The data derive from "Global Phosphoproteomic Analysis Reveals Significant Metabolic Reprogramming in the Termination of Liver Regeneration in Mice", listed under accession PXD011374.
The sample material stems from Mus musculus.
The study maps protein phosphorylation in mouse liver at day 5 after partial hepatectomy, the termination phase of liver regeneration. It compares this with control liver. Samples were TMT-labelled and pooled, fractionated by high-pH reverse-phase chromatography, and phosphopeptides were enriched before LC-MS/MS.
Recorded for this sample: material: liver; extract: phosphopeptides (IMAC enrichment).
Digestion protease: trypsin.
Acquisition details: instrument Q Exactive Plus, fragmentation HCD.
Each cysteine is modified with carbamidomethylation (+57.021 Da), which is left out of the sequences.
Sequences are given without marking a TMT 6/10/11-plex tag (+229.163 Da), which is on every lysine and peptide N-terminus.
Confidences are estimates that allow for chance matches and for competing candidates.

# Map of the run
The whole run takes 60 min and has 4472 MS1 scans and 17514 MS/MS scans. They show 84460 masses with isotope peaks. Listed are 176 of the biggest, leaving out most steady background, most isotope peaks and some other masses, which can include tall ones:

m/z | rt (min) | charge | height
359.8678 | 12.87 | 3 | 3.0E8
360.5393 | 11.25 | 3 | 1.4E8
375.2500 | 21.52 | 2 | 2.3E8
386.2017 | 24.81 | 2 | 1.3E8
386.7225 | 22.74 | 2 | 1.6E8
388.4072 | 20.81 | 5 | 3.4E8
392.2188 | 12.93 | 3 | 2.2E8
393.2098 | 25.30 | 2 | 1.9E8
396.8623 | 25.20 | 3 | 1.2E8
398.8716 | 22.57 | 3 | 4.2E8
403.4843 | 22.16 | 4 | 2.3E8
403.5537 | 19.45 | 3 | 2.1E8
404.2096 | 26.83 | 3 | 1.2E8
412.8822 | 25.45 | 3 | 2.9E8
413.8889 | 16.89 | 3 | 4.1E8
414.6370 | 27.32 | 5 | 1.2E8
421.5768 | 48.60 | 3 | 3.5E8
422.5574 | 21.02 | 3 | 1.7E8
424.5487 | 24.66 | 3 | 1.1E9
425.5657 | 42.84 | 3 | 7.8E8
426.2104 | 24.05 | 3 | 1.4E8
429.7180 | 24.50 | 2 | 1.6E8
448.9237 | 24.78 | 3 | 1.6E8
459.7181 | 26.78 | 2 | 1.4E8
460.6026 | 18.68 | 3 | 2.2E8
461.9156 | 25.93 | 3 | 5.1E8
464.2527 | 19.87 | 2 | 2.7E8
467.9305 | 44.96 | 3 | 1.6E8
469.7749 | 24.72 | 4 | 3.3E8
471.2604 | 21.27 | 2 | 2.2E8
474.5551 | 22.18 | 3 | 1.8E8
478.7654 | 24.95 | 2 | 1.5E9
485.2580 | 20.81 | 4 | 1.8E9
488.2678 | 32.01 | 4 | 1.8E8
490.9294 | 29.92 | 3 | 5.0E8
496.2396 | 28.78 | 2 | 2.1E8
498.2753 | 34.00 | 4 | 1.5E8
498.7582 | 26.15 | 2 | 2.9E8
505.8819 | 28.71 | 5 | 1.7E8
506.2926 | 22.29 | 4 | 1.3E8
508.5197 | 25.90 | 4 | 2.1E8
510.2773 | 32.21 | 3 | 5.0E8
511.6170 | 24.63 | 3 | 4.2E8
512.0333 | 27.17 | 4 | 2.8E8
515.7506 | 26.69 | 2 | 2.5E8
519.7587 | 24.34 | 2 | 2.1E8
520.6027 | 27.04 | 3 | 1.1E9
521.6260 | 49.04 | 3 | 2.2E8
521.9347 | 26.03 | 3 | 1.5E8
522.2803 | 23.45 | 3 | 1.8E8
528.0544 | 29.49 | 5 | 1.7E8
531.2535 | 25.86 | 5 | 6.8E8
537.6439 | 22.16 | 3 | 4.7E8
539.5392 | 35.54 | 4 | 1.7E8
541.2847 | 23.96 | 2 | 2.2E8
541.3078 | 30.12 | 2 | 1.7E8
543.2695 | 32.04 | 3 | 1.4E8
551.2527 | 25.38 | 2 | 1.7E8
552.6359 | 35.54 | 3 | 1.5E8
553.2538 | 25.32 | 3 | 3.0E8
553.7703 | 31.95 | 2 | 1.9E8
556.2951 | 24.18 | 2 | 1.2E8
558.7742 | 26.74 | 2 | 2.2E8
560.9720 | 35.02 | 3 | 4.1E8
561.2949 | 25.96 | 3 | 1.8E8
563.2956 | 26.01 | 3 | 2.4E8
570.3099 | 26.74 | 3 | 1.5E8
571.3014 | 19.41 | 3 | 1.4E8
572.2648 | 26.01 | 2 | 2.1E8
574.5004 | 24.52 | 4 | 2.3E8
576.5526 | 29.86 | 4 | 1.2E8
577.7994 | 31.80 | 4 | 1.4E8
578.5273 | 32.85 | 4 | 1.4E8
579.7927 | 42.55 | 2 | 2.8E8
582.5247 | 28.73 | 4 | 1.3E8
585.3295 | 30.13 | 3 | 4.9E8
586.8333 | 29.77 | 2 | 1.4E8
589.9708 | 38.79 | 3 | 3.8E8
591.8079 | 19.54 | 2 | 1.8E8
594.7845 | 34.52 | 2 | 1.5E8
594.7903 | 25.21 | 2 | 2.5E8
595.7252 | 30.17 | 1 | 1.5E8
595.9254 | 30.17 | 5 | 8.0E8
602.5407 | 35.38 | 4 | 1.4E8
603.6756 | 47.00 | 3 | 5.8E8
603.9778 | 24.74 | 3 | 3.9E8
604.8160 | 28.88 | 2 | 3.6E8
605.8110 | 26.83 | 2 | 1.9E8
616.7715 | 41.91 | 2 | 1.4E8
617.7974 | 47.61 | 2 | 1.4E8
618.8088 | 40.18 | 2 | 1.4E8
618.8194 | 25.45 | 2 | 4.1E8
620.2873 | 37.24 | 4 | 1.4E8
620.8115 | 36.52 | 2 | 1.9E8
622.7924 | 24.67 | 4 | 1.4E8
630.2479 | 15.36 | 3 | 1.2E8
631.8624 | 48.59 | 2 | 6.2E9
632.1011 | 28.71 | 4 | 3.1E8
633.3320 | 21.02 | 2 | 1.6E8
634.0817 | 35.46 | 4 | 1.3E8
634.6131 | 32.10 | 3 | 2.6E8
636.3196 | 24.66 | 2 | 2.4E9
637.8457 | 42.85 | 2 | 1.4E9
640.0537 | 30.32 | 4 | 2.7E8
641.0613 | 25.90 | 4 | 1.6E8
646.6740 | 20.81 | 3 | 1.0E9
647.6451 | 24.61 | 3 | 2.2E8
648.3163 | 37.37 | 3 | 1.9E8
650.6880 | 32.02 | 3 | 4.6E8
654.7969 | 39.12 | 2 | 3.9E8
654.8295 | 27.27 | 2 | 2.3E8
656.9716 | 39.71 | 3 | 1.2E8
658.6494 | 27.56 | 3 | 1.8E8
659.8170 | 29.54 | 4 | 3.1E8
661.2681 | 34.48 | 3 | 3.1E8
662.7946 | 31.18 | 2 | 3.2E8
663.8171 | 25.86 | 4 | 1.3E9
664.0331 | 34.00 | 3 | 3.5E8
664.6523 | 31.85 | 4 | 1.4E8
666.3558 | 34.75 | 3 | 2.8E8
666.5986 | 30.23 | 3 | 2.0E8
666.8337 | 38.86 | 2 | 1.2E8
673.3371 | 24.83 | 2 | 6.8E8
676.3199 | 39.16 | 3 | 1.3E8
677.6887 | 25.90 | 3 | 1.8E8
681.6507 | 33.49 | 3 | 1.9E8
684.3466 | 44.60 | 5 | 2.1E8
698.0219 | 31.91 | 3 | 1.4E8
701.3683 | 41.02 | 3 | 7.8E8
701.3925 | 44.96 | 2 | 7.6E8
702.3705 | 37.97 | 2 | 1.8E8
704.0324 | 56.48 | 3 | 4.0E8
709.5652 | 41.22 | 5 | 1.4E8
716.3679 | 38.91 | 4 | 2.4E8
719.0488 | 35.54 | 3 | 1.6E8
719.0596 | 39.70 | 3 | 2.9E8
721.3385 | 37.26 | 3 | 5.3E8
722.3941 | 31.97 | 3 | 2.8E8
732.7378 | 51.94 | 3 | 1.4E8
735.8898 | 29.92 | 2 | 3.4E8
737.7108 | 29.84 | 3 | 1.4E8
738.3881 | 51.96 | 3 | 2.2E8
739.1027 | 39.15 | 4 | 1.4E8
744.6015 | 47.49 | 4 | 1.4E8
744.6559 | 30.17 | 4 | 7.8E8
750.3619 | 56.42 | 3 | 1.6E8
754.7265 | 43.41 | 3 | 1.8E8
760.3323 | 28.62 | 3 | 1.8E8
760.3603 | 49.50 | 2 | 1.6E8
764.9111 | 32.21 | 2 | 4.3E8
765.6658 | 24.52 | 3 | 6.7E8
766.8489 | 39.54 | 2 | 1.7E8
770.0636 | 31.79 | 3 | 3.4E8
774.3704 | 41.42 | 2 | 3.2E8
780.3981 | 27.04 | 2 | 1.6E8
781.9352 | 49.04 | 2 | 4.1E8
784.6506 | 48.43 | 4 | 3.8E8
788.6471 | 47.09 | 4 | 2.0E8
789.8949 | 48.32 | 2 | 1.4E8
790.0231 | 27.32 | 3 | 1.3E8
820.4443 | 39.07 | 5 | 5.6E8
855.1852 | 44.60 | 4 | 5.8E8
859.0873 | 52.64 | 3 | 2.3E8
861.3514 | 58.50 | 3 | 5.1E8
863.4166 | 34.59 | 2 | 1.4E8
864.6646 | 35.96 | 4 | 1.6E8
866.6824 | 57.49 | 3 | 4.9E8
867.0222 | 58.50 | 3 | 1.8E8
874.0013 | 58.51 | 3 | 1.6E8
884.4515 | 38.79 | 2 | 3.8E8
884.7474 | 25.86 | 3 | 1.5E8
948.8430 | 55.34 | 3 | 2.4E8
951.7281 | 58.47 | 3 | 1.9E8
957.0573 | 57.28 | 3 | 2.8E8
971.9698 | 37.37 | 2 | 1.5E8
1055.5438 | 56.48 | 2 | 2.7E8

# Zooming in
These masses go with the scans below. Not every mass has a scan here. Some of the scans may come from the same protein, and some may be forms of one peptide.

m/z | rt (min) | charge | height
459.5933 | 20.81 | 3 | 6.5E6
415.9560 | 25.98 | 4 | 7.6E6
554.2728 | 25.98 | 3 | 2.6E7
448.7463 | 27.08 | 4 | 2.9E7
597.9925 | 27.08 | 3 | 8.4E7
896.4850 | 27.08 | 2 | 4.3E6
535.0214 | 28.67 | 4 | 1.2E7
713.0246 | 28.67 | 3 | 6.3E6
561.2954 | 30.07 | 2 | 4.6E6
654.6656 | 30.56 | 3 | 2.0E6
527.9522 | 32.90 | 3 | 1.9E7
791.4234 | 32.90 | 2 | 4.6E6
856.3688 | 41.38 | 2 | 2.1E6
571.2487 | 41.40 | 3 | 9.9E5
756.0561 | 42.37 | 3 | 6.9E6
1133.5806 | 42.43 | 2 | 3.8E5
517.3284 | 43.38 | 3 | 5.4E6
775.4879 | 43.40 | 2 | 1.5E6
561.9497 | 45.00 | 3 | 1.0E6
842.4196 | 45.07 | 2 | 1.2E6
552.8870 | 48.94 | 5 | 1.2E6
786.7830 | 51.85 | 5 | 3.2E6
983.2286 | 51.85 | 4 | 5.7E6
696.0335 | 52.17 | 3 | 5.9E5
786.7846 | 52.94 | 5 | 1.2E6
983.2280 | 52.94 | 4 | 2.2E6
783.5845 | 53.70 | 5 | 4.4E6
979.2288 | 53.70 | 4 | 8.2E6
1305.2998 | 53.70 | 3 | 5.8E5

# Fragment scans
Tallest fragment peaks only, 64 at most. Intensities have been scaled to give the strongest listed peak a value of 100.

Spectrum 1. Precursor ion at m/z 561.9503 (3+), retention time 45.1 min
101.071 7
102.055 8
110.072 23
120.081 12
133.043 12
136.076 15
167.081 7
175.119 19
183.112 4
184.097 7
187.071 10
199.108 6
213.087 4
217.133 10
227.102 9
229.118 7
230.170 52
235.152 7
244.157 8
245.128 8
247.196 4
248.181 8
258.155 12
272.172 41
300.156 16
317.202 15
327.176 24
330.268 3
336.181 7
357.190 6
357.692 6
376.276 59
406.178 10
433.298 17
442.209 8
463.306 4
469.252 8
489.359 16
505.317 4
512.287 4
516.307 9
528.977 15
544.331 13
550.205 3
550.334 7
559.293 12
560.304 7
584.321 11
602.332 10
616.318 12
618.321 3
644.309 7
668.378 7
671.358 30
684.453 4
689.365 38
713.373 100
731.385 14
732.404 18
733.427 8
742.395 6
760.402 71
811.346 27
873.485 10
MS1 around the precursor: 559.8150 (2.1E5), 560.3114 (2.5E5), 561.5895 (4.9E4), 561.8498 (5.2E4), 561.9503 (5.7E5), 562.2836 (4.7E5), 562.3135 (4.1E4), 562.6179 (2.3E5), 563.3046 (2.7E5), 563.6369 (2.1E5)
Annotated peaks:
175.119  y(1) +R
272.172  y(2) +P
811.346  y(6)
406.178  y(6)++
317.202  b(1) +S
602.332  b(4) +PTS
689.365  b(5) +S
760.402  b(6) +A
873.485  b(7) +I
469.252  y(4)-H3PO4
550.205  y(4)-NH3
616.318  y(5)-H3PO4
713.373  y(6)-H3PO4
357.190  y(6)-H3PO4++
584.321  b(4)-H2O
671.358  b(5)-H2O
742.395  b(6)-H2O
732.404  a(6)
199.108  PT internal
217.133  PF-CO internal
245.128  PF internal
101.071  immonium Q
120.081  immonium F
230.170  whole tag
Best match: SPTSSAIPFQS[Phospho]PR
Probability correct: 0.99

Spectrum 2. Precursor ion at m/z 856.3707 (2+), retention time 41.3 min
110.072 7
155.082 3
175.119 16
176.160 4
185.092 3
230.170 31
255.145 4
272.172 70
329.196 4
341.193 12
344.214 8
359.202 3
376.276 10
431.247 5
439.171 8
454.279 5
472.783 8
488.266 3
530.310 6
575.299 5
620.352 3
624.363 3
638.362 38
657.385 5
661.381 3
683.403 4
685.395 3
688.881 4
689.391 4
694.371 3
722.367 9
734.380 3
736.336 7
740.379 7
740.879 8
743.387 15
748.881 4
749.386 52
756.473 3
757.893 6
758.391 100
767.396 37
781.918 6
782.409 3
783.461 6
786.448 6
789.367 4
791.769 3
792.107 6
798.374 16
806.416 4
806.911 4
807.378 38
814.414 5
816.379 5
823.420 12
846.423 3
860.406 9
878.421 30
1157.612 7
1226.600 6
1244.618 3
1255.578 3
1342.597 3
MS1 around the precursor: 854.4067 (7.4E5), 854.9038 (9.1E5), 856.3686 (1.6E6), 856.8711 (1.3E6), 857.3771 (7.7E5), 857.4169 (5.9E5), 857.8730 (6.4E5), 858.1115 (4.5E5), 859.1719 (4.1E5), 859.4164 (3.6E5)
Annotated peaks:
175.119  y(1) +R
272.172  y(2) +P
439.171  y(3) +S[Phospho]
736.336  y(6) +PSI
344.214  b(1) +N
431.247  b(2) +S
488.266  b(3) +G
575.299  b(4) +S
722.367  b(5) +F
255.145  y(2)-NH3
341.193  y(3)-H3PO4
454.279  y(4)-H3PO4
638.362  y(6)-H3PO4
878.421  b(7)-H3PO4
1342.597  b(11)-H3PO4
694.371  a(5)
807.378  prec-H3PO4++
230.170  whole tag
Best match: NSGSFSS[Phospho]PSIS[Phospho]PR
Probability correct: 0.85
Close rivals: NSGSFS[Phospho]SPSIS[Phospho]PR (confidence 0.10)
These differ only in where the modification sits.

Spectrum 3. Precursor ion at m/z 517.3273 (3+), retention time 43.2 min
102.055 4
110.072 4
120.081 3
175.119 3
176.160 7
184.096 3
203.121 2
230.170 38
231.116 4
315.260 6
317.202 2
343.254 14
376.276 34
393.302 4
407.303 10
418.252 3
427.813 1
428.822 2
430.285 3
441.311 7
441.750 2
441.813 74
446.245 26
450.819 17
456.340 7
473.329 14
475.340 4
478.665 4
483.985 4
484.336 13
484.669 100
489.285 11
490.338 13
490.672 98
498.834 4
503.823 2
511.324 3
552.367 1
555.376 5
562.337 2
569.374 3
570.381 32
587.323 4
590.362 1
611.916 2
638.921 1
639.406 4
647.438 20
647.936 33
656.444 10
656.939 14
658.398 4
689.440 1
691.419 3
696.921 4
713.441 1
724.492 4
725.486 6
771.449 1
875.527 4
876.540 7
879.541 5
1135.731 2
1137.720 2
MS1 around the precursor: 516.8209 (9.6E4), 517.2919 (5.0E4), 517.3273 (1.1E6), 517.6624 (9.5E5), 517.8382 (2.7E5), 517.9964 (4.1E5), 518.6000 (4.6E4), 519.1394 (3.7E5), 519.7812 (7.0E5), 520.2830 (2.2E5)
Annotated peaks:
376.276  y(1) +K
473.329  y(2) +P
570.381  y(3) +P
343.254  b(1) +L
456.340  b(2) +L
407.303  b(3)++ +K
639.406  y(4)-H3PO4
498.834  y(5)-H3PO4++
555.376  y(6)-H3PO4++
441.813  b(4)-H3PO4++
490.338  b(5)-H3PO4++
315.260  a(1)
484.669  prec-H3PO4+++
511.324  prec-H2O+++
230.170  whole tag
Best match: LLKS[Phospho]PPK
Probability correct: 0.99

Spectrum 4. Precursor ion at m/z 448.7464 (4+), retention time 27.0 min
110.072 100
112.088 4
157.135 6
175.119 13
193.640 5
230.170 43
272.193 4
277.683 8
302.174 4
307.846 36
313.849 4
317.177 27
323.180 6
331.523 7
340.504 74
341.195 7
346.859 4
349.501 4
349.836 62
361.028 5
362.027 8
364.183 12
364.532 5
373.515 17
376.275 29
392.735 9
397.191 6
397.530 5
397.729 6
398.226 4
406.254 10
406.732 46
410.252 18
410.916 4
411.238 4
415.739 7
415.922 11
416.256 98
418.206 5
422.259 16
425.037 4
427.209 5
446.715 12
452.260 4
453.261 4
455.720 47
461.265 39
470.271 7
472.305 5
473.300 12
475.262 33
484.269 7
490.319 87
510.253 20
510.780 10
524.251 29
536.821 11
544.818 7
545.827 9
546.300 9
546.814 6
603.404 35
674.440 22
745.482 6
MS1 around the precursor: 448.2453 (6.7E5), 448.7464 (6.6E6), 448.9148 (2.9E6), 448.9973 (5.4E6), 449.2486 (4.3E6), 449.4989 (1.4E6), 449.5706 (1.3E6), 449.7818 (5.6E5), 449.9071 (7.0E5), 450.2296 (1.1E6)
Annotated peaks:
376.275  y(1) +K
490.319  y(2) +N
603.404  y(3) +I
674.440  y(4) +A
745.482  y(5) +A
193.640  b(1)++ +R
427.209  b(6)++
455.720  b(7)++ +G
524.251  b(8)++ +H
349.836  b(8)+++
373.515  b(9)+++ +A
397.191  b(10)+++ +A
472.305  y(2)-H2O
277.683  b(3)-H3PO4++
418.206  b(6)-H2O++
406.732  b(7)-H3PO4++
446.715  b(7)-H2O++
475.262  b(8)-H3PO4++
510.780  b(9)-H3PO4++
546.300  b(10)-H3PO4++
110.072  immonium H
112.088  immonium R-NH3
230.170  whole tag
Best match: RVS[Phospho]GSGGHAAINK
Probability correct: 0.80
Close rivals: RVSGS[Phospho]GGHAAINK (confidence 0.15)
These differ only in where the modification sits.

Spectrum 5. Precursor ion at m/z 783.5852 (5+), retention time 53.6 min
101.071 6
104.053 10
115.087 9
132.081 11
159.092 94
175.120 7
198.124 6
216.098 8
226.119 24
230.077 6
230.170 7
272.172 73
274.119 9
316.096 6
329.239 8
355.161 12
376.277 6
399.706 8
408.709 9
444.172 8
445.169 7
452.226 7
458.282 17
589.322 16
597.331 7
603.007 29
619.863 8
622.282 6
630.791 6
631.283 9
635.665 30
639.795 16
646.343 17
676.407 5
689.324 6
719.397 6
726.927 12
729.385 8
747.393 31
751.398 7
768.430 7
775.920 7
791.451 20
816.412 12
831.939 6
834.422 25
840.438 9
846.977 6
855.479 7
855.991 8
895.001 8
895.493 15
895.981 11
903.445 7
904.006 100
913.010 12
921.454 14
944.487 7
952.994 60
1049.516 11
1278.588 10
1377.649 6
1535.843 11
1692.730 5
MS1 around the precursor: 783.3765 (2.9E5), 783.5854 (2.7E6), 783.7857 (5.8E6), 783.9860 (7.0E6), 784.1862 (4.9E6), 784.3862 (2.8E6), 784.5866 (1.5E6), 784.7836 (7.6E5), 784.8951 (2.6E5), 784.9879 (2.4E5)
Annotated peaks:
175.120  y(1) +R
272.172  y(2) +P
775.920  y(11)++
840.438  y(12)++ +E
952.994  y(14)++ +PQ
635.665  y(14)+++
329.239  b(1) +V
458.282  b(2) +E
589.322  b(3) +M
646.343  b(4) +G
747.393  b(5) +T
834.422  b(6) +S
921.454  b(7) +S
1049.516  b(8) +Q
1278.588  b(10) +ND
1377.649  b(11) +V
619.863  y(9)-H3PO4++
676.407  y(10)-H3PO4++
726.927  y(11)-H3PO4++
791.451  y(12)-H3PO4++
855.479  y(13)-H3PO4++
904.006  y(14)-H3PO4++
944.487  y(14)-NH3++
729.385  b(5)-H2O
816.412  b(6)-H2O
903.445  b(7)-H2O
1692.730  b(14)-H2O
719.397  a(5)
198.124  PQ-CO internal
216.098  SQ internal
226.119  PQ internal
230.077  ND internal
274.119  SW internal
355.161  PQE internal
444.172  NDVD internal
445.169  SQND internal
101.071  immonium Q
104.053  immonium M
159.092  immonium W
230.170  whole tag
Best match: VEMGTSSQNDVDMSWIPQETLNQINKAS[Phospho]PR
Probability correct: 0.99

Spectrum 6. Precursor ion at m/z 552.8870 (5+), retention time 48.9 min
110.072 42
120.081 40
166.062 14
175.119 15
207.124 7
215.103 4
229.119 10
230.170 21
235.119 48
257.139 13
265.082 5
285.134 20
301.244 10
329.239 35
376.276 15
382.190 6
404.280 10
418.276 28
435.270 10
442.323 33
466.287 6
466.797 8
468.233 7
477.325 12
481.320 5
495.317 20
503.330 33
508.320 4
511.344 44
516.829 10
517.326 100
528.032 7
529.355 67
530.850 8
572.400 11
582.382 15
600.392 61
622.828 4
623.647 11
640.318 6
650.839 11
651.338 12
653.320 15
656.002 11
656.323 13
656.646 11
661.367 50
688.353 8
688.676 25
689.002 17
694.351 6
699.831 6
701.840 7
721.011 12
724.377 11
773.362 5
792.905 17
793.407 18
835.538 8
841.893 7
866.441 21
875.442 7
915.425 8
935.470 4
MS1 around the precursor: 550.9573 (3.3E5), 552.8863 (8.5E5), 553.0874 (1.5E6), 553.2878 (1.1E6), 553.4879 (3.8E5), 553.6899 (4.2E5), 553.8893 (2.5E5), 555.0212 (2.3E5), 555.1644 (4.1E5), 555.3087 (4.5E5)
Annotated peaks:
175.119  y(1) +R
435.270  y(3) +FL
661.367  y(5) +PE
699.831  y(11)++
773.362  y(12)++ +F
841.893  y(13)++ +H
915.425  y(14)++ +F
721.011  y(17)+++ +PPH
329.239  b(1) +V
442.323  b(2) +L
529.355  b(3) +S
600.392  b(4) +A
466.287  b(7)++ +PPH
650.839  y(11)-H3PO4++
724.377  y(12)-H3PO4++
792.905  y(13)-H3PO4++
866.441  y(14)-H3PO4++
511.344  b(3)-H2O
582.382  b(4)-H2O
301.244  a(1)
572.400  a(4)
207.124  PH-CO internal
235.119  PH internal
257.139  HF-CO internal
285.134  HF internal
382.190  PHF internal
110.072  immonium H
120.081  immonium F
230.170  whole tag
651.338  y(11)-H3PO4++ isotope
793.407  y(13)-H3PO4++ isotope
Best match: VLSAPPHFHFGQTNRT[Phospho]PEFLR
Probability correct: 0.80
Close rivals: VLSAPPHFHFGQT[Phospho]NRTPEFLR (confidence 0.15)
These differ only in where the modification sits.

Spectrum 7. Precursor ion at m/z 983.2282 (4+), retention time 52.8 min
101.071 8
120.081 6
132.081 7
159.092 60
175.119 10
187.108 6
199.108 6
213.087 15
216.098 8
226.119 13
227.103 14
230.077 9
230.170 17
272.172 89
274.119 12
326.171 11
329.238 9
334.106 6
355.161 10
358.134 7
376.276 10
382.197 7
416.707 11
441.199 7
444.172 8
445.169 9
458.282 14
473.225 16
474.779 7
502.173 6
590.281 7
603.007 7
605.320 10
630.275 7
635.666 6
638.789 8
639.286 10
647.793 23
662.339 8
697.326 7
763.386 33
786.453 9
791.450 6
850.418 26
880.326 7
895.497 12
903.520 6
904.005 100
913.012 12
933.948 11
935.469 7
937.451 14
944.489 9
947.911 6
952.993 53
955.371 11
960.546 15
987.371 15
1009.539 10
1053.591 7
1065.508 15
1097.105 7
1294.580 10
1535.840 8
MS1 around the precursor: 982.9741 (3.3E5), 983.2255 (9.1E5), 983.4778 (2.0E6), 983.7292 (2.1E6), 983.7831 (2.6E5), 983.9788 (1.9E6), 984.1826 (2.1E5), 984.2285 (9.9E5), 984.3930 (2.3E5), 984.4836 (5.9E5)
Compared with scan 5, the neutral mass is about 15.99 Da heavier. Shared peaks include that scan's b(1), b(2), y(1), y(2), y(14)++ and y(14)+++. Shifted by that mass: that scan's b(3) to 605.320, b(4) to 662.339, b(5) to 763.386, b(6) to 850.418, b(7) to 937.451.
Annotated peaks:
175.119  y(1) +R
272.172  y(2) +P
952.993  y(14)++
635.666  y(14)+++
1009.539  y(15)++ +I
329.238  b(1) +V
458.282  b(2) +E
605.320  b(3) +M[Oxidation]
662.339  b(4) +G
763.386  b(5) +T
850.418  b(6) +S
937.451  b(7) +S
1065.508  b(8) +Q
1294.580  b(10) +ND
791.450  y(12)-H3PO4++
904.005  y(14)-H3PO4++
944.489  y(14)-NH3++
960.546  y(15)-H3PO4++
1053.591  y(16)-H3PO4++
1097.105  y(17)-H3PO4++
216.098  SQ internal
226.119  PQ internal
230.077  ND internal
274.119  SW internal
334.106  EM[Oxidation]G internal
355.161  PQE internal
358.134  QND internal
444.172  NDVD internal
445.169  SQND internal
101.071  immonium Q
159.092  immonium W
230.170  whole tag
Best match: VEM[Oxidation]GTSSQNDVDMSWIPQETLNQINKAS[Phospho]PR
Probability correct: 0.95

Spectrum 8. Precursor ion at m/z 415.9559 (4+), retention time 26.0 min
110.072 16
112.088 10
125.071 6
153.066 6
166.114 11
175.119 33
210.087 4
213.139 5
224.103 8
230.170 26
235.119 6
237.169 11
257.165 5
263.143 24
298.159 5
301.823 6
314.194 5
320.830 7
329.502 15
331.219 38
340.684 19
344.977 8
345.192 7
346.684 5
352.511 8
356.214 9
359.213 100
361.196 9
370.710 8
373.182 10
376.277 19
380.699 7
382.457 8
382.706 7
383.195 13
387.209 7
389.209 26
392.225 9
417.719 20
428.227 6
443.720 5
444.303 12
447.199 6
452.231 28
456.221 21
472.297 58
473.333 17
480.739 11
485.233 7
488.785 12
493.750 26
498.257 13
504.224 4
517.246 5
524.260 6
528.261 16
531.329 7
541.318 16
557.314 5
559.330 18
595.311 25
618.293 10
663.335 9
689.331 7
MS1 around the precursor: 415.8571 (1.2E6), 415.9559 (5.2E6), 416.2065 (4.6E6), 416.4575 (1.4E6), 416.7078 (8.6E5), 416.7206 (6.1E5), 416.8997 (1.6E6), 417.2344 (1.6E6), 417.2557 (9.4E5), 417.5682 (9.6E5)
Annotated peaks:
175.119  y(1) +R
331.219  y(2) +R
166.114  y(2)++
340.684  y(5)++ +PHD
389.209  y(6)++ +P
417.719  y(7)++ +G
359.213  b(1) +E
472.297  b(2) +L
559.330  b(3) +S
314.194  y(2)-NH3
663.335  y(5)-NH3
380.699  y(6)-NH3++
452.231  y(8)-H3PO4++
541.318  b(3)-H2O
444.303  a(2)
531.329  a(3)
235.119  PH internal
447.199  PPHD internal
110.072  immonium H
112.088  immonium R-NH3
230.170  whole tag
Best match: ELSTS[Phospho]GPPHDRR
Probability correct: 0.95

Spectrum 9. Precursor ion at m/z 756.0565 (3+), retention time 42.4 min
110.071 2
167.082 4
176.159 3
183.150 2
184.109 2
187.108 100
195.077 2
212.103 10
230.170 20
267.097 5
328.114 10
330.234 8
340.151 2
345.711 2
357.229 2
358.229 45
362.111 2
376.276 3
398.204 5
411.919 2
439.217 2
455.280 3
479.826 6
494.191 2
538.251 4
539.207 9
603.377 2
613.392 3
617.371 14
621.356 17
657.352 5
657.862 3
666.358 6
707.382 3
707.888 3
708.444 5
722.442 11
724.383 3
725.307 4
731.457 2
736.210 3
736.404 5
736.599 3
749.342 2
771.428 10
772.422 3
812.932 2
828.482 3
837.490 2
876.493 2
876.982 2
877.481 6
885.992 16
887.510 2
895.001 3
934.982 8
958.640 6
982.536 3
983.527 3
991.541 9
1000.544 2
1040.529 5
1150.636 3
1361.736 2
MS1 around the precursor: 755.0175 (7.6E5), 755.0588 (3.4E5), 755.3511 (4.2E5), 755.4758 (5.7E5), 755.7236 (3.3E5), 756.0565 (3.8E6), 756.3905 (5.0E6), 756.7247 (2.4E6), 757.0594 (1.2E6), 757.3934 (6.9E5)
Annotated peaks:
187.108  y(2) +PA
398.204  y(4) +PN
725.307  y(7) +PDD
358.229  b(1) +Q
455.280  b(2) +P
666.358  b(8)++
771.428  b(10)++ +PL
934.982  b(13)++ +PDD
1040.529  b(15)++ +PN
1361.736  y(11)-H2O
621.356  b(4)-H3PO4
617.371  b(8)-H3PO4++
657.352  b(8)-H2O++
722.442  b(10)-H3PO4++
828.482  b(12)-H3PO4++
885.992  b(13)-H3PO4++
991.541  b(15)-H3PO4++
330.234  a(1)
184.109  PN-CO internal
212.103  PN internal
328.114  PDD internal
362.111  PPS[Phospho] internal
538.251  PLPDD internal
539.207  PDDPN internal
613.392  PASK internal
230.170  whole tag
Best match: QPPS[Phospho]PASKPLPDDPNPA
Probability correct: 0.85
Close rivals: QPPSPAS[Phospho]KPLPDDPNPA (confidence 0.10)
These differ only in where the modification sits.

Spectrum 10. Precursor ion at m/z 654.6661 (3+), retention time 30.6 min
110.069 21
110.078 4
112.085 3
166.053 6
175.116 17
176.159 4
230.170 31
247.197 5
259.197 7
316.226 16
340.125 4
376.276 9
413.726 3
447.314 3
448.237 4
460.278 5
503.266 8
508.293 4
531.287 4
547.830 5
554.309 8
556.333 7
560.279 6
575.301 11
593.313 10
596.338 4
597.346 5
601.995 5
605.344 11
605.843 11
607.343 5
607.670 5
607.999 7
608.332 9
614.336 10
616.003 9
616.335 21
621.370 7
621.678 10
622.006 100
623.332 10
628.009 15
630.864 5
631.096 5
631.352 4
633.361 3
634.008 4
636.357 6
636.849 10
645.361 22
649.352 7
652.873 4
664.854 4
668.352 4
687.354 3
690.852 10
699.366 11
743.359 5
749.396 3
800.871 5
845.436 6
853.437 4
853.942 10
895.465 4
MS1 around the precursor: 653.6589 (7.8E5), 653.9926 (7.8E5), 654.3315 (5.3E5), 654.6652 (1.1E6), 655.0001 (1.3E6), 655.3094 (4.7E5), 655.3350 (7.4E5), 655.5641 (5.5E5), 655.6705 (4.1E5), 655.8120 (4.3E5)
Annotated peaks: -
Best match: unassigned

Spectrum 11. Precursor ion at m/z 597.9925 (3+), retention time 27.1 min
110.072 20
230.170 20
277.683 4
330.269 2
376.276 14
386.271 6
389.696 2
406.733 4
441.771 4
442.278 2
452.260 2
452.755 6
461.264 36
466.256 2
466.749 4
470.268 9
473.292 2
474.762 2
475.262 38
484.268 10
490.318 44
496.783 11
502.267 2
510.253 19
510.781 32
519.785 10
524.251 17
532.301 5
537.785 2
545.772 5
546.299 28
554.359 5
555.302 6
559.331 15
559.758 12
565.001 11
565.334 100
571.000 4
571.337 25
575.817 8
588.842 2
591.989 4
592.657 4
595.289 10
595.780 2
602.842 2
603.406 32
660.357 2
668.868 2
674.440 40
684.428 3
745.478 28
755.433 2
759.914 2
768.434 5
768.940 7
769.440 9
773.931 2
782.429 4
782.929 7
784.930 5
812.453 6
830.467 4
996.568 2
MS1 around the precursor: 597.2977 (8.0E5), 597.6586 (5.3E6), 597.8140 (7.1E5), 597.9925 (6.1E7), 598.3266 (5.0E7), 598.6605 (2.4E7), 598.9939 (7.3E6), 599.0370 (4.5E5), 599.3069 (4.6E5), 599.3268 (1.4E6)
Annotated peaks:
376.276  y(1) +K
490.318  y(2) +N
603.406  y(3) +I
674.440  y(4) +A
745.478  y(5) +A
441.771  y(6)++ +H
386.271  b(1) +R
524.251  b(8)++
595.289  b(10)++ +AA
473.292  y(2)-NH3
554.359  b(3)-H3PO4
277.683  b(3)-H3PO4++
389.696  b(5)-H2O++
755.433  b(6)-H3PO4
812.453  b(7)-H3PO4
406.733  b(7)-H3PO4++
475.262  b(8)-H3PO4++
510.781  b(9)-H3PO4++
546.299  b(10)-H3PO4++
602.842  b(11)-H3PO4++
565.334  prec-H3PO4+++
591.989  prec-H2O+++
110.072  immonium H
230.170  whole tag
Best match: RVS[Phospho]GSGGHAAINK
Probability correct: 0.90
Close rivals: RVSGS[Phospho]GGHAAINK (confidence 0.05)
These differ only in where the modification sits.

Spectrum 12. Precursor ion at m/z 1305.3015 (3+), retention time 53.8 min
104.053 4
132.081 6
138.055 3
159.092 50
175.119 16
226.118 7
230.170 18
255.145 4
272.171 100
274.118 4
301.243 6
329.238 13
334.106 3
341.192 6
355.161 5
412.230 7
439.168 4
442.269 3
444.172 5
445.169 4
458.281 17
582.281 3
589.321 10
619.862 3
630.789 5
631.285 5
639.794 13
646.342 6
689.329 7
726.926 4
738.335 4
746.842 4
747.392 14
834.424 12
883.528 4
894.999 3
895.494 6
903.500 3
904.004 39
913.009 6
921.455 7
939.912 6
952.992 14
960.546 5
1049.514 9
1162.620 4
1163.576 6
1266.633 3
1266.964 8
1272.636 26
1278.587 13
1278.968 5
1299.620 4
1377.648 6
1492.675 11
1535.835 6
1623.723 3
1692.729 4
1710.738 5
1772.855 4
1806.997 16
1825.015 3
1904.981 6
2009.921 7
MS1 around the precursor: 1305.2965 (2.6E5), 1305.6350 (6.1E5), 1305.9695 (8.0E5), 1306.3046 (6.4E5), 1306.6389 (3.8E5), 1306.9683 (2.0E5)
The same neutral mass as scan 5, at another charge and at about the same time. The peaks in common include scan 5's b(6), b(7), b(8), b(10), b(11), y(1), y(2) and y(14)++.
Annotated peaks:
175.119  y(1) +R
272.171  y(2) +P
439.168  y(3) +S[Phospho]
1904.981  y(14)
952.992  y(14)++
329.238  b(1) +V
458.281  b(2) +E
589.321  b(3) +M
646.342  b(4) +G
747.392  b(5) +T
834.424  b(6) +S
921.455  b(7) +S
1049.514  b(8) +Q
1278.587  b(10) +ND
1377.648  b(11) +V
1492.675  b(12) +D
1623.723  b(13) +M
1710.738  b(14) +S
2009.921  b(16) +WI
255.145  y(2)-NH3
341.192  y(3)-H3PO4
412.230  y(4)-H3PO4
883.528  y(6)-H3PO4
442.269  y(6)-H3PO4++
619.862  y(9)-H3PO4++
726.926  y(11)-H3PO4++
1806.997  y(14)-H3PO4
904.004  y(14)-H3PO4++
960.546  y(15)-H3PO4++
1162.620  y(18)-H3PO4++
1692.729  b(14)-H2O
301.243  a(1)
1272.636  prec-H3PO4+++
1299.620  prec-NH3+++
226.118  PQ internal
274.118  SW internal
334.106  DMS internal
355.161  PQE internal
444.172  NDVD internal
445.169  SQND internal
104.053  immonium M
159.092  immonium W
230.170  whole tag
Best match: VEMGTSSQNDVDMSWIPQETLNQINKAS[Phospho]PR
Probability correct: 0.99

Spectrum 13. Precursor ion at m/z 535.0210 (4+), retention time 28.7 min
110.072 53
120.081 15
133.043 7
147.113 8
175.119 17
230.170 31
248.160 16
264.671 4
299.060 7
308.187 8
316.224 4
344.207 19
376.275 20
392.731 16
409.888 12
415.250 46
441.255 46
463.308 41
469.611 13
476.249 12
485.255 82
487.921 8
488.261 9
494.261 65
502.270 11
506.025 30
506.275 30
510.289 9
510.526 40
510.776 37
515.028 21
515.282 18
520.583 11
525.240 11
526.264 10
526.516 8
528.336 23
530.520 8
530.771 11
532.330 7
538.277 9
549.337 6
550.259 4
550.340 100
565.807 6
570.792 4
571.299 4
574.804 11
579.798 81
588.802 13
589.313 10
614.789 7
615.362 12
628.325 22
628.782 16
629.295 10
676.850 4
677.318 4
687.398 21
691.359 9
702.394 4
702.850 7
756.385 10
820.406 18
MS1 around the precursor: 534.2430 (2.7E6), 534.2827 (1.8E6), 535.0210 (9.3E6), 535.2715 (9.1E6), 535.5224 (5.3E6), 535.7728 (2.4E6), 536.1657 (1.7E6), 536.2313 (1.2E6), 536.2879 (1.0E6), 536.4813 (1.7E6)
Annotated peaks:
376.275  y(1) +K
463.308  y(2) +S
550.340  y(3) +S
687.398  y(4) +H
392.731  y(5)++ +P
441.255  y(6)++ +P
344.207  b(1) +N
415.250  b(2) +A
528.336  b(3) +L
615.362  b(4) +S
702.394  b(5) +S
538.277  b(8)++ +CGR
628.782  b(9)++ +T[Phospho]
677.318  b(10)++ +P
532.330  y(3)-H2O
756.385  y(12)-H3PO4++
579.798  b(9)-H3PO4++
628.325  b(10)-H3PO4++
676.850  b(11)-H3PO4++
316.224  a(1)
510.526  prec-H3PO4++++
530.520  prec-H2O++++
530.771  prec-NH3++++
110.072  immonium H
133.043  immonium C(cam)
230.170  whole tag
510.776  prec-H3PO4++++ isotope
Best match: NALSSCGRT[Phospho]PPHSSK
Probability correct: 0.98

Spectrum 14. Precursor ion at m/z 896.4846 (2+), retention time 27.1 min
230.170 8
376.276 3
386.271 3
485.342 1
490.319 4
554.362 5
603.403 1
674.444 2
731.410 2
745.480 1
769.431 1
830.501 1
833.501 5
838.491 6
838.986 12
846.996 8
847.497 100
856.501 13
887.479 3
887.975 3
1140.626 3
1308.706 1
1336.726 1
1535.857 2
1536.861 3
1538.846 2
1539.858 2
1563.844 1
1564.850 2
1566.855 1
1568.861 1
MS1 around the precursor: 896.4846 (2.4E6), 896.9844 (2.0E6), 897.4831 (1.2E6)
Same neutral mass as scan 11, in a different charge state and at about the same time. The peaks in common include scan 11's b(1), y(1), y(2), y(3), y(4) and y(5).
Annotated peaks:
376.276  y(1) +K
490.319  y(2) +N
603.403  y(3) +I
674.444  y(4) +A
745.480  y(5) +A
1140.626  y(10)
386.271  b(1) +R
485.342  b(2) +V
1308.706  y(12)-H3PO4
554.362  b(3)-H3PO4
847.497  prec-H3PO4++
887.479  prec-H2O++
887.975  prec-NH3++
230.170  whole tag
Best match: RVS[Phospho]GSGGHAAINK
Probability correct: 0.95

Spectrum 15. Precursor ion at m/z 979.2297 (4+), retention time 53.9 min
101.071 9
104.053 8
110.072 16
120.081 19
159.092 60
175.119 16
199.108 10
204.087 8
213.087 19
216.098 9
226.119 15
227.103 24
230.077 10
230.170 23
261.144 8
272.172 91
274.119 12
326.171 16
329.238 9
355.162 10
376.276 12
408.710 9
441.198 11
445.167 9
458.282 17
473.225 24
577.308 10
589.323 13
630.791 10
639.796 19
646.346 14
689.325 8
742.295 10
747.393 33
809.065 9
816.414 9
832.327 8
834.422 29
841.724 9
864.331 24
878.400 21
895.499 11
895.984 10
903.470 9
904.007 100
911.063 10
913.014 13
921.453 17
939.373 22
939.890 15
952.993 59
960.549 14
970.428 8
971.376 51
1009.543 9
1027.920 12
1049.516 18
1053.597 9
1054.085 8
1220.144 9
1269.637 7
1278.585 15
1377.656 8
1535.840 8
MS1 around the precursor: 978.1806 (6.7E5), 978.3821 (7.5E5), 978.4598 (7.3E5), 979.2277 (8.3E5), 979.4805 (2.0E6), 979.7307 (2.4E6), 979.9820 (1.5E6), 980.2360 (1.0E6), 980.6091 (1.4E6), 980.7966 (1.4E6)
The same neutral mass as scan 5, in a different charge state and at about the same time. Recurring here: that scan's b(6), b(7), b(8), b(10), b(11), y(1), y(2) and y(14)++.
Annotated peaks:
175.119  y(1) +R
272.172  y(2) +P
952.993  y(14)++
1009.543  y(15)++ +I
329.238  b(1) +V
458.282  b(2) +E
589.323  b(3) +M
646.346  b(4) +G
747.393  b(5) +T
834.422  b(6) +S
921.453  b(7) +S
1049.516  b(8) +Q
1278.585  b(10) +ND
1377.656  b(11) +V
904.007  y(14)-H3PO4++
960.549  y(15)-H3PO4++
1053.597  y(16)-H3PO4++
1220.144  y(19)-H3PO4++
816.414  b(6)-H2O
216.098  SQ internal
226.119  PQ internal
230.077  ND internal
274.119  SW internal
355.162  PQE internal
445.167  SQND internal
101.071  immonium Q
104.053  immonium M
159.092  immonium W
230.170  whole tag
Best match: VEMGTSSQNDVDMSWIPQETLNQINKAS[Phospho]PR
Probability correct: 0.95

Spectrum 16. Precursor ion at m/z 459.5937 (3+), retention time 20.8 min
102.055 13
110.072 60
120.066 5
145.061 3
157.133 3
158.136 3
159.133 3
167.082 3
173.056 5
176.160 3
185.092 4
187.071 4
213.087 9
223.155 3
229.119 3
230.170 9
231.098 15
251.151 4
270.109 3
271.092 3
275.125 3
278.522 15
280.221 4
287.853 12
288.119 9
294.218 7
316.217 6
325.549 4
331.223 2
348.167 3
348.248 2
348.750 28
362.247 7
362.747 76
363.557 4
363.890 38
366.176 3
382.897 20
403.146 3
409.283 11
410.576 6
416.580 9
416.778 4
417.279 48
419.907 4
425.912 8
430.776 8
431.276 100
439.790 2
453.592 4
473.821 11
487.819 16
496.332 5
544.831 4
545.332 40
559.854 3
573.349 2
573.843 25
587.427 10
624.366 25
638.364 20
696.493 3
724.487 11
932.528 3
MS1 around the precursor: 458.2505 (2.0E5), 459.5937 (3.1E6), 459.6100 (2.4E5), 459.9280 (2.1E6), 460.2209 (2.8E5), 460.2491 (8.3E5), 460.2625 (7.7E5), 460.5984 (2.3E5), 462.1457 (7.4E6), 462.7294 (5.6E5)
Annotated peaks: -
Best match: unknown

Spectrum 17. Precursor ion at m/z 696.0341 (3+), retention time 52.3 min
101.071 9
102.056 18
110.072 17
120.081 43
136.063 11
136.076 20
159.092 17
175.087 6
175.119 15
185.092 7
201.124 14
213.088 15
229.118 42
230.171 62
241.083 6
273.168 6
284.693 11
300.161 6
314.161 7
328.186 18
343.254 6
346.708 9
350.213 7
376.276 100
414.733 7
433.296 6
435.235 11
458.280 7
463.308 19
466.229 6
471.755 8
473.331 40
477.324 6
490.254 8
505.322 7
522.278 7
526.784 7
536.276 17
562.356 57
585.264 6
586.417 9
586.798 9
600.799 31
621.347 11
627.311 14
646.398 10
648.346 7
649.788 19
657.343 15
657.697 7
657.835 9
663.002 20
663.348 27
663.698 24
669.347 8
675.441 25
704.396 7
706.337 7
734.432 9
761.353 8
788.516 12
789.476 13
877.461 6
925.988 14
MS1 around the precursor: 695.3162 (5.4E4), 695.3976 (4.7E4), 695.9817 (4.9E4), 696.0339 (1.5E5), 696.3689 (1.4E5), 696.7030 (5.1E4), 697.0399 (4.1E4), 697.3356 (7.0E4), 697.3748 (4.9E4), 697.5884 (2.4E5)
Annotated peaks:
376.276  y(1) +K
562.356  y(2) +W
675.441  y(3) +L
788.516  y(4) +L
585.264  b(7)++
649.788  b(8)++ +E
706.337  b(9)++ +L
273.168  y(2)-NH3++
648.346  b(3)-H2O
284.693  b(3)-H3PO4++
350.213  b(4)-H3PO4++
414.733  b(5)-H3PO4++
471.755  b(6)-H3PO4++
536.276  b(7)-H3PO4++
600.799  b(8)-H3PO4++
657.343  b(9)-H3PO4++
102.056  immonium E
159.092  immonium W
230.171  whole tag
Best match: RLS[Phospho]MENEELLWK
Probability correct: 0.99

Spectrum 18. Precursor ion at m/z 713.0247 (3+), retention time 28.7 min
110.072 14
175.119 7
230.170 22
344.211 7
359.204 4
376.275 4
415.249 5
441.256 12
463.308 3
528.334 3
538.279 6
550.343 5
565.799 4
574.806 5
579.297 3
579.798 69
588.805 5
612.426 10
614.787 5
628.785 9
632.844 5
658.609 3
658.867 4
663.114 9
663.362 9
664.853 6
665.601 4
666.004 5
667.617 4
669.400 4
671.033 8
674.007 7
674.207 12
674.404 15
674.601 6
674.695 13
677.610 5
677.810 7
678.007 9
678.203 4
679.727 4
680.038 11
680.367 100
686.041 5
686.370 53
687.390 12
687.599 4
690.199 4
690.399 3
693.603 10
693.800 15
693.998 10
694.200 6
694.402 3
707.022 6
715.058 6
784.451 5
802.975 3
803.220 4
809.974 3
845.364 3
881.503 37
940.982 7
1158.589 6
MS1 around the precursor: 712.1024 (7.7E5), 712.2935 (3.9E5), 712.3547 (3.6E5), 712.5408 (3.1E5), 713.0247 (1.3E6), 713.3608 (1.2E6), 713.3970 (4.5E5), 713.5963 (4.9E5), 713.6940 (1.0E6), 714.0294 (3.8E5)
Same neutral mass as scan 13, at another charge and at about the same time. The peaks in common include scan 13's b(2), b(3), b(8)++, b(9)++, y(1), y(2), y(3) and y(6)++.
Annotated peaks:
376.275  y(1) +K
463.308  y(2) +S
550.343  y(3) +S
784.451  y(5) +PH
881.503  y(6) +P
441.256  y(6)++
344.211  b(1) +N
415.249  b(2) +A
528.334  b(3) +L
538.279  b(8)++
628.785  b(9)++ +T[Phospho]
1158.589  b(9)-H3PO4
579.798  b(9)-H3PO4++
680.367  prec-H3PO4+++
707.022  prec-H2O+++
110.072  immonium H
230.170  whole tag
Best match: NALSSCGRT[Phospho]PPHSSK
Probability correct: 0.95

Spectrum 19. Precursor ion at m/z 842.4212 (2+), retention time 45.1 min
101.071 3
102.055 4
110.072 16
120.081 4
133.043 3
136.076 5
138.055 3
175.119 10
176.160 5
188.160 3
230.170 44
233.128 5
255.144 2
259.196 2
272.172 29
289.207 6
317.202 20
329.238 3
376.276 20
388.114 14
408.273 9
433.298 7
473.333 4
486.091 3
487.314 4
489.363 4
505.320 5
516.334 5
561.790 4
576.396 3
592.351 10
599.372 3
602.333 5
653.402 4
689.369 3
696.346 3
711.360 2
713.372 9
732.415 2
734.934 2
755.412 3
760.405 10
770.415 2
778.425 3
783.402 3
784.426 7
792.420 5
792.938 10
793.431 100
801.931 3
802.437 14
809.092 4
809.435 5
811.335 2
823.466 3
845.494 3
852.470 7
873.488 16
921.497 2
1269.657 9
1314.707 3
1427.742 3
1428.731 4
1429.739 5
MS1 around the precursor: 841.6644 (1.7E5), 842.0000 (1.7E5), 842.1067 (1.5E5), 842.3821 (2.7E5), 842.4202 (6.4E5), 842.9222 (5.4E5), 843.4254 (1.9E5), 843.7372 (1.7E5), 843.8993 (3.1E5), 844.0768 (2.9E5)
Same neutral mass as scan 1, in a different charge state and at about the same time. Recurring here: that scan's b(1), b(4), b(5), b(6), b(7), y(1) and y(2).
Annotated peaks:
175.119  y(1) +R
272.172  y(2) +P
317.202  b(1) +S
602.333  b(4) +PTS
689.369  b(5) +S
760.405  b(6) +A
873.488  b(7) +I
255.144  y(2)-NH3
713.372  y(6)-H3PO4
1269.657  y(12)-H3PO4
289.207  a(1)
845.494  a(7)
793.431  prec-H3PO4++
101.071  immonium Q
120.081  immonium F
230.170  whole tag
Best match: SPTSSAIPFQS[Phospho]PR
Probability correct: 0.99

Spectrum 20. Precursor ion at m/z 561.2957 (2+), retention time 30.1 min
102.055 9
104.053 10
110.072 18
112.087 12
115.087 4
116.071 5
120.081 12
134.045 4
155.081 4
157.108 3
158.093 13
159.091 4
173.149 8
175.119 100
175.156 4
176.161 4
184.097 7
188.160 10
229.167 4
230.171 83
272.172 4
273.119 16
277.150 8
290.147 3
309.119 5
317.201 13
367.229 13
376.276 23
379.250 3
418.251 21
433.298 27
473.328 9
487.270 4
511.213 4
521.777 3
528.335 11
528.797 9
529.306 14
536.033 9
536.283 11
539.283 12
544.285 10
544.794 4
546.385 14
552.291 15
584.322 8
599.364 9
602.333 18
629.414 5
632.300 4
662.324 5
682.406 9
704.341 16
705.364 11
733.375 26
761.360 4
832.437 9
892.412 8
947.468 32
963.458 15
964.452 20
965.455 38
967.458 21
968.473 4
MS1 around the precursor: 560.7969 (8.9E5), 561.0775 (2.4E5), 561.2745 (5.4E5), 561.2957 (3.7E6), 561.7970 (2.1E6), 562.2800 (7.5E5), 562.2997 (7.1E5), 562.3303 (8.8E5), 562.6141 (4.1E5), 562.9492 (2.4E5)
Annotated peaks:
175.119  y(1) +R
290.147  y(2) +D
704.341  y(6)
317.201  b(1) +S
418.251  b(2) +T
602.333  b(4) +PS
733.375  b(5) +M
832.437  b(6) +V
947.468  b(7) +D
157.108  y(1)-H2O
158.093  y(1)-NH3
273.119  y(2)-NH3
584.322  b(4)-H2O
552.291  prec-H2O++
104.053  immonium M
112.087  immonium R-NH3
230.171  whole tag
Best match: STPSMVDR
Probability correct: 0.99

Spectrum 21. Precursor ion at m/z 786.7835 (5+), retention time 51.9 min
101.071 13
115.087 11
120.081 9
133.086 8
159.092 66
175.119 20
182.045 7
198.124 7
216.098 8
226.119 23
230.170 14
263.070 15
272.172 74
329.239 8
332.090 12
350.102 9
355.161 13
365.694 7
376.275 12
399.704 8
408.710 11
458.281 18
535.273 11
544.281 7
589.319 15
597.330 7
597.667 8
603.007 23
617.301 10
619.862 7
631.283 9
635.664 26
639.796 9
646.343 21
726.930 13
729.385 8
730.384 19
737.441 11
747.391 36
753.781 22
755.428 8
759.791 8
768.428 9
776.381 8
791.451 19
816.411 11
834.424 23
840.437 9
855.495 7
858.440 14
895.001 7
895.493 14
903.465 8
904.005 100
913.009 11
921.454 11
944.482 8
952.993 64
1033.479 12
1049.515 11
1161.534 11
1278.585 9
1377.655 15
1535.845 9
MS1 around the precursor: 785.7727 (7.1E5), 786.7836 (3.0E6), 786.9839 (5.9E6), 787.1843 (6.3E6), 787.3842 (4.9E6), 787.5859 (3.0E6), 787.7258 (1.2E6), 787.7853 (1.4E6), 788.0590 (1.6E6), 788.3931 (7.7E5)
Same neutral mass as scan 7, at another charge. A modification may sit on another residue here, which would move the fragments between the two sites. Recurring here: scan 7's b(1), b(2), y(1), y(2), y(14)++ and y(14)+++.
Annotated peaks:
175.119  y(1) +R
272.172  y(2) +P
840.437  y(12)++
952.993  y(14)++ +PQ
635.664  y(14)+++
329.239  b(1) +V
458.281  b(2) +E
589.319  b(3) +M
646.343  b(4) +G
747.391  b(5) +T
834.424  b(6) +S
921.454  b(7) +S
1049.515  b(8) +Q
1278.585  b(10) +ND
1377.655  b(11) +V
619.862  y(9)-H3PO4++
726.930  y(11)-H3PO4++
791.451  y(12)-H3PO4++
904.005  y(14)-H3PO4++
944.482  y(14)-NH3++
729.385  b(5)-H2O
816.411  b(6)-H2O
198.124  PQ-CO internal
216.098  SQ internal
226.119  PQ internal
263.070  DM[Oxidation] internal
332.090  DM[Oxidation]S-H2O internal
350.102  DM[Oxidation]S internal
355.161  PQE internal
101.071  immonium Q
159.092  immonium W
230.170  whole tag
Best match: VEMGTSSQNDVDM[Oxidation]SWIPQETLNQINKAS[Phospho]PR
Probability correct: 0.98

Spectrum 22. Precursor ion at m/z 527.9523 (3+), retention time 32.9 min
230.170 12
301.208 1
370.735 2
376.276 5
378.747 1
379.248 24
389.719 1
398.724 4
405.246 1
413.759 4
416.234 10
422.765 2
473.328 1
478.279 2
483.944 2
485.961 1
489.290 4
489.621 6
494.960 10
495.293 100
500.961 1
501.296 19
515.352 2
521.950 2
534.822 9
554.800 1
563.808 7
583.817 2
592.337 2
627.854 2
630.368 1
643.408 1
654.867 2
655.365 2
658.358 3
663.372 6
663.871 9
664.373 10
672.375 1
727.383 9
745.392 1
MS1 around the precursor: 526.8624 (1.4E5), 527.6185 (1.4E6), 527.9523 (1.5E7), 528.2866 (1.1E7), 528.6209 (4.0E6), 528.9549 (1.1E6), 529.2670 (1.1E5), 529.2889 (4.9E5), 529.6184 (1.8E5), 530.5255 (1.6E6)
Annotated peaks:
376.276  y(1) +K
379.248  y(4)++ +PQR
583.817  y(7)++ +LES[Phospho]
301.208  b(1) +A
416.234  b(2) +D
658.358  b(4) +LE
515.352  y(2)-NH3
643.408  y(3)-NH3
370.735  y(4)-NH3++
413.759  y(5)-H3PO4++
478.279  y(6)-H3PO4++
534.822  y(7)-H3PO4++
592.337  y(8)-H3PO4++
727.383  b(5)-H3PO4
554.800  b(8)-H3PO4++
630.368  a(4)
495.293  prec-H3PO4+++
521.950  prec-H2O+++
230.170  whole tag
Best match: ADLES[Phospho]PQRK
Probability correct: 0.99

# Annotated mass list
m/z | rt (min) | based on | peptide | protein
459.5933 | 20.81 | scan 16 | not assigned | -
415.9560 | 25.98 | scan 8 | ELSTS[Phospho]GPPHDRR | Eif2ak2
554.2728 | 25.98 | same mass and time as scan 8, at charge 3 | ELSTS[Phospho]GPPHDRR | Eif2ak2
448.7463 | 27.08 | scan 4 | RVS[Phospho]GSGGHAAINK (site uncertain) | Mtus1
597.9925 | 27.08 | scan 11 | RVS[Phospho]GSGGHAAINK (site uncertain) | Mtus1
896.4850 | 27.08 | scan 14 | RVS[Phospho]GSGGHAAINK | Mtus1
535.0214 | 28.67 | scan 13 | NALSSCGRT[Phospho]PPHSSK | Mtus1
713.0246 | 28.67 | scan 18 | NALSSCGRT[Phospho]PPHSSK | Mtus1
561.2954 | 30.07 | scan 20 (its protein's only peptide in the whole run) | STPSMVDR | Ttc39c (rests on one peptide)
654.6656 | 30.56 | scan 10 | not assigned | -
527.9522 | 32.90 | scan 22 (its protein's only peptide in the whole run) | ADLES[Phospho]PQRK | Klf13 (rests on one peptide)
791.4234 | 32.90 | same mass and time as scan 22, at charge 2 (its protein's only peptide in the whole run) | ADLES[Phospho]PQRK | Klf13 (rests on one peptide)
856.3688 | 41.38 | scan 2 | NSGSFSS[Phospho]PSIS[Phospho]PR (site uncertain) | Mtus1
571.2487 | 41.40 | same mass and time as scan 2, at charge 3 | NSGSFSS[Phospho]PSIS[Phospho]PR (site uncertain) | Mtus1
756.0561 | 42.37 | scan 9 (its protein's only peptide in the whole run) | QPPS[Phospho]PASKPLPDDPNPA (site uncertain) | Nfkbib (rests on one peptide)
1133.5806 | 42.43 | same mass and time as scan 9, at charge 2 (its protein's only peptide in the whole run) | QPPS[Phospho]PASKPLPDDPNPA (site uncertain) | Nfkbib (rests on one peptide)
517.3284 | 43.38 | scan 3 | LLKS[Phospho]PPK | Eif2ak2
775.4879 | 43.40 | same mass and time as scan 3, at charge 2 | LLKS[Phospho]PPK | Eif2ak2
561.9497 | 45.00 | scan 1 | SPTSSAIPFQS[Phospho]PR | Mtus1
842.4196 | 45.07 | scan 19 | SPTSSAIPFQS[Phospho]PR | Mtus1
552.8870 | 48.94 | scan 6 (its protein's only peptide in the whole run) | VLSAPPHFHFGQTNRT[Phospho]PEFLR (site uncertain) | Eef1g (rests on one peptide)
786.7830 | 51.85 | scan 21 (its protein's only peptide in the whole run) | VEMGTSSQNDVDM[Oxidation]SWIPQETLNQINKAS[Phospho]PR | Ssr1 (rests on one peptide)
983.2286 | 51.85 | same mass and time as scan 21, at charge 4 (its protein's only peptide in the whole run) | VEMGTSSQNDVDM[Oxidation]SWIPQETLNQINKAS[Phospho]PR | Ssr1 (rests on one peptide)
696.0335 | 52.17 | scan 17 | RLS[Phospho]MENEELLWK | Mtus1
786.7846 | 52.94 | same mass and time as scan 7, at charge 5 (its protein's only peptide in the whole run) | VEM[Oxidation]GTSSQNDVDMSWIPQETLNQINKAS[Phospho]PR | Ssr1 (rests on one peptide)
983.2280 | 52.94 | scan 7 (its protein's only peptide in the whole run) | VEM[Oxidation]GTSSQNDVDMSWIPQETLNQINKAS[Phospho]PR | Ssr1 (rests on one peptide)
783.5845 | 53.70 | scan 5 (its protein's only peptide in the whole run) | VEMGTSSQNDVDMSWIPQETLNQINKAS[Phospho]PR | Ssr1 (rests on one peptide)
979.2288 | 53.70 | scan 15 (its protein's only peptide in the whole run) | VEMGTSSQNDVDMSWIPQETLNQINKAS[Phospho]PR | Ssr1 (rests on one peptide)
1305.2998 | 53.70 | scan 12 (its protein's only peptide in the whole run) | VEMGTSSQNDVDMSWIPQETLNQINKAS[Phospho]PR | Ssr1 (rests on one peptide)

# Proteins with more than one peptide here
- Scans 1, 2, 4, 11, 13, 14, 17, 18 and 19: 5 peptides of Microtubule-associated tumor suppressor 1 homolog (Mtus1, Q5HZI1). These scans cover residues 197-211, 749-761, 1162-1173 and 1185-1210 of its 1210 residues.
- Scans 3 and 8: 2 peptides of Interferon-induced, double-stranded RNA-activated protein kinase (Eif2ak2, Q03963). These scans cover residues 28-39 and 160-166 of its 515 residues.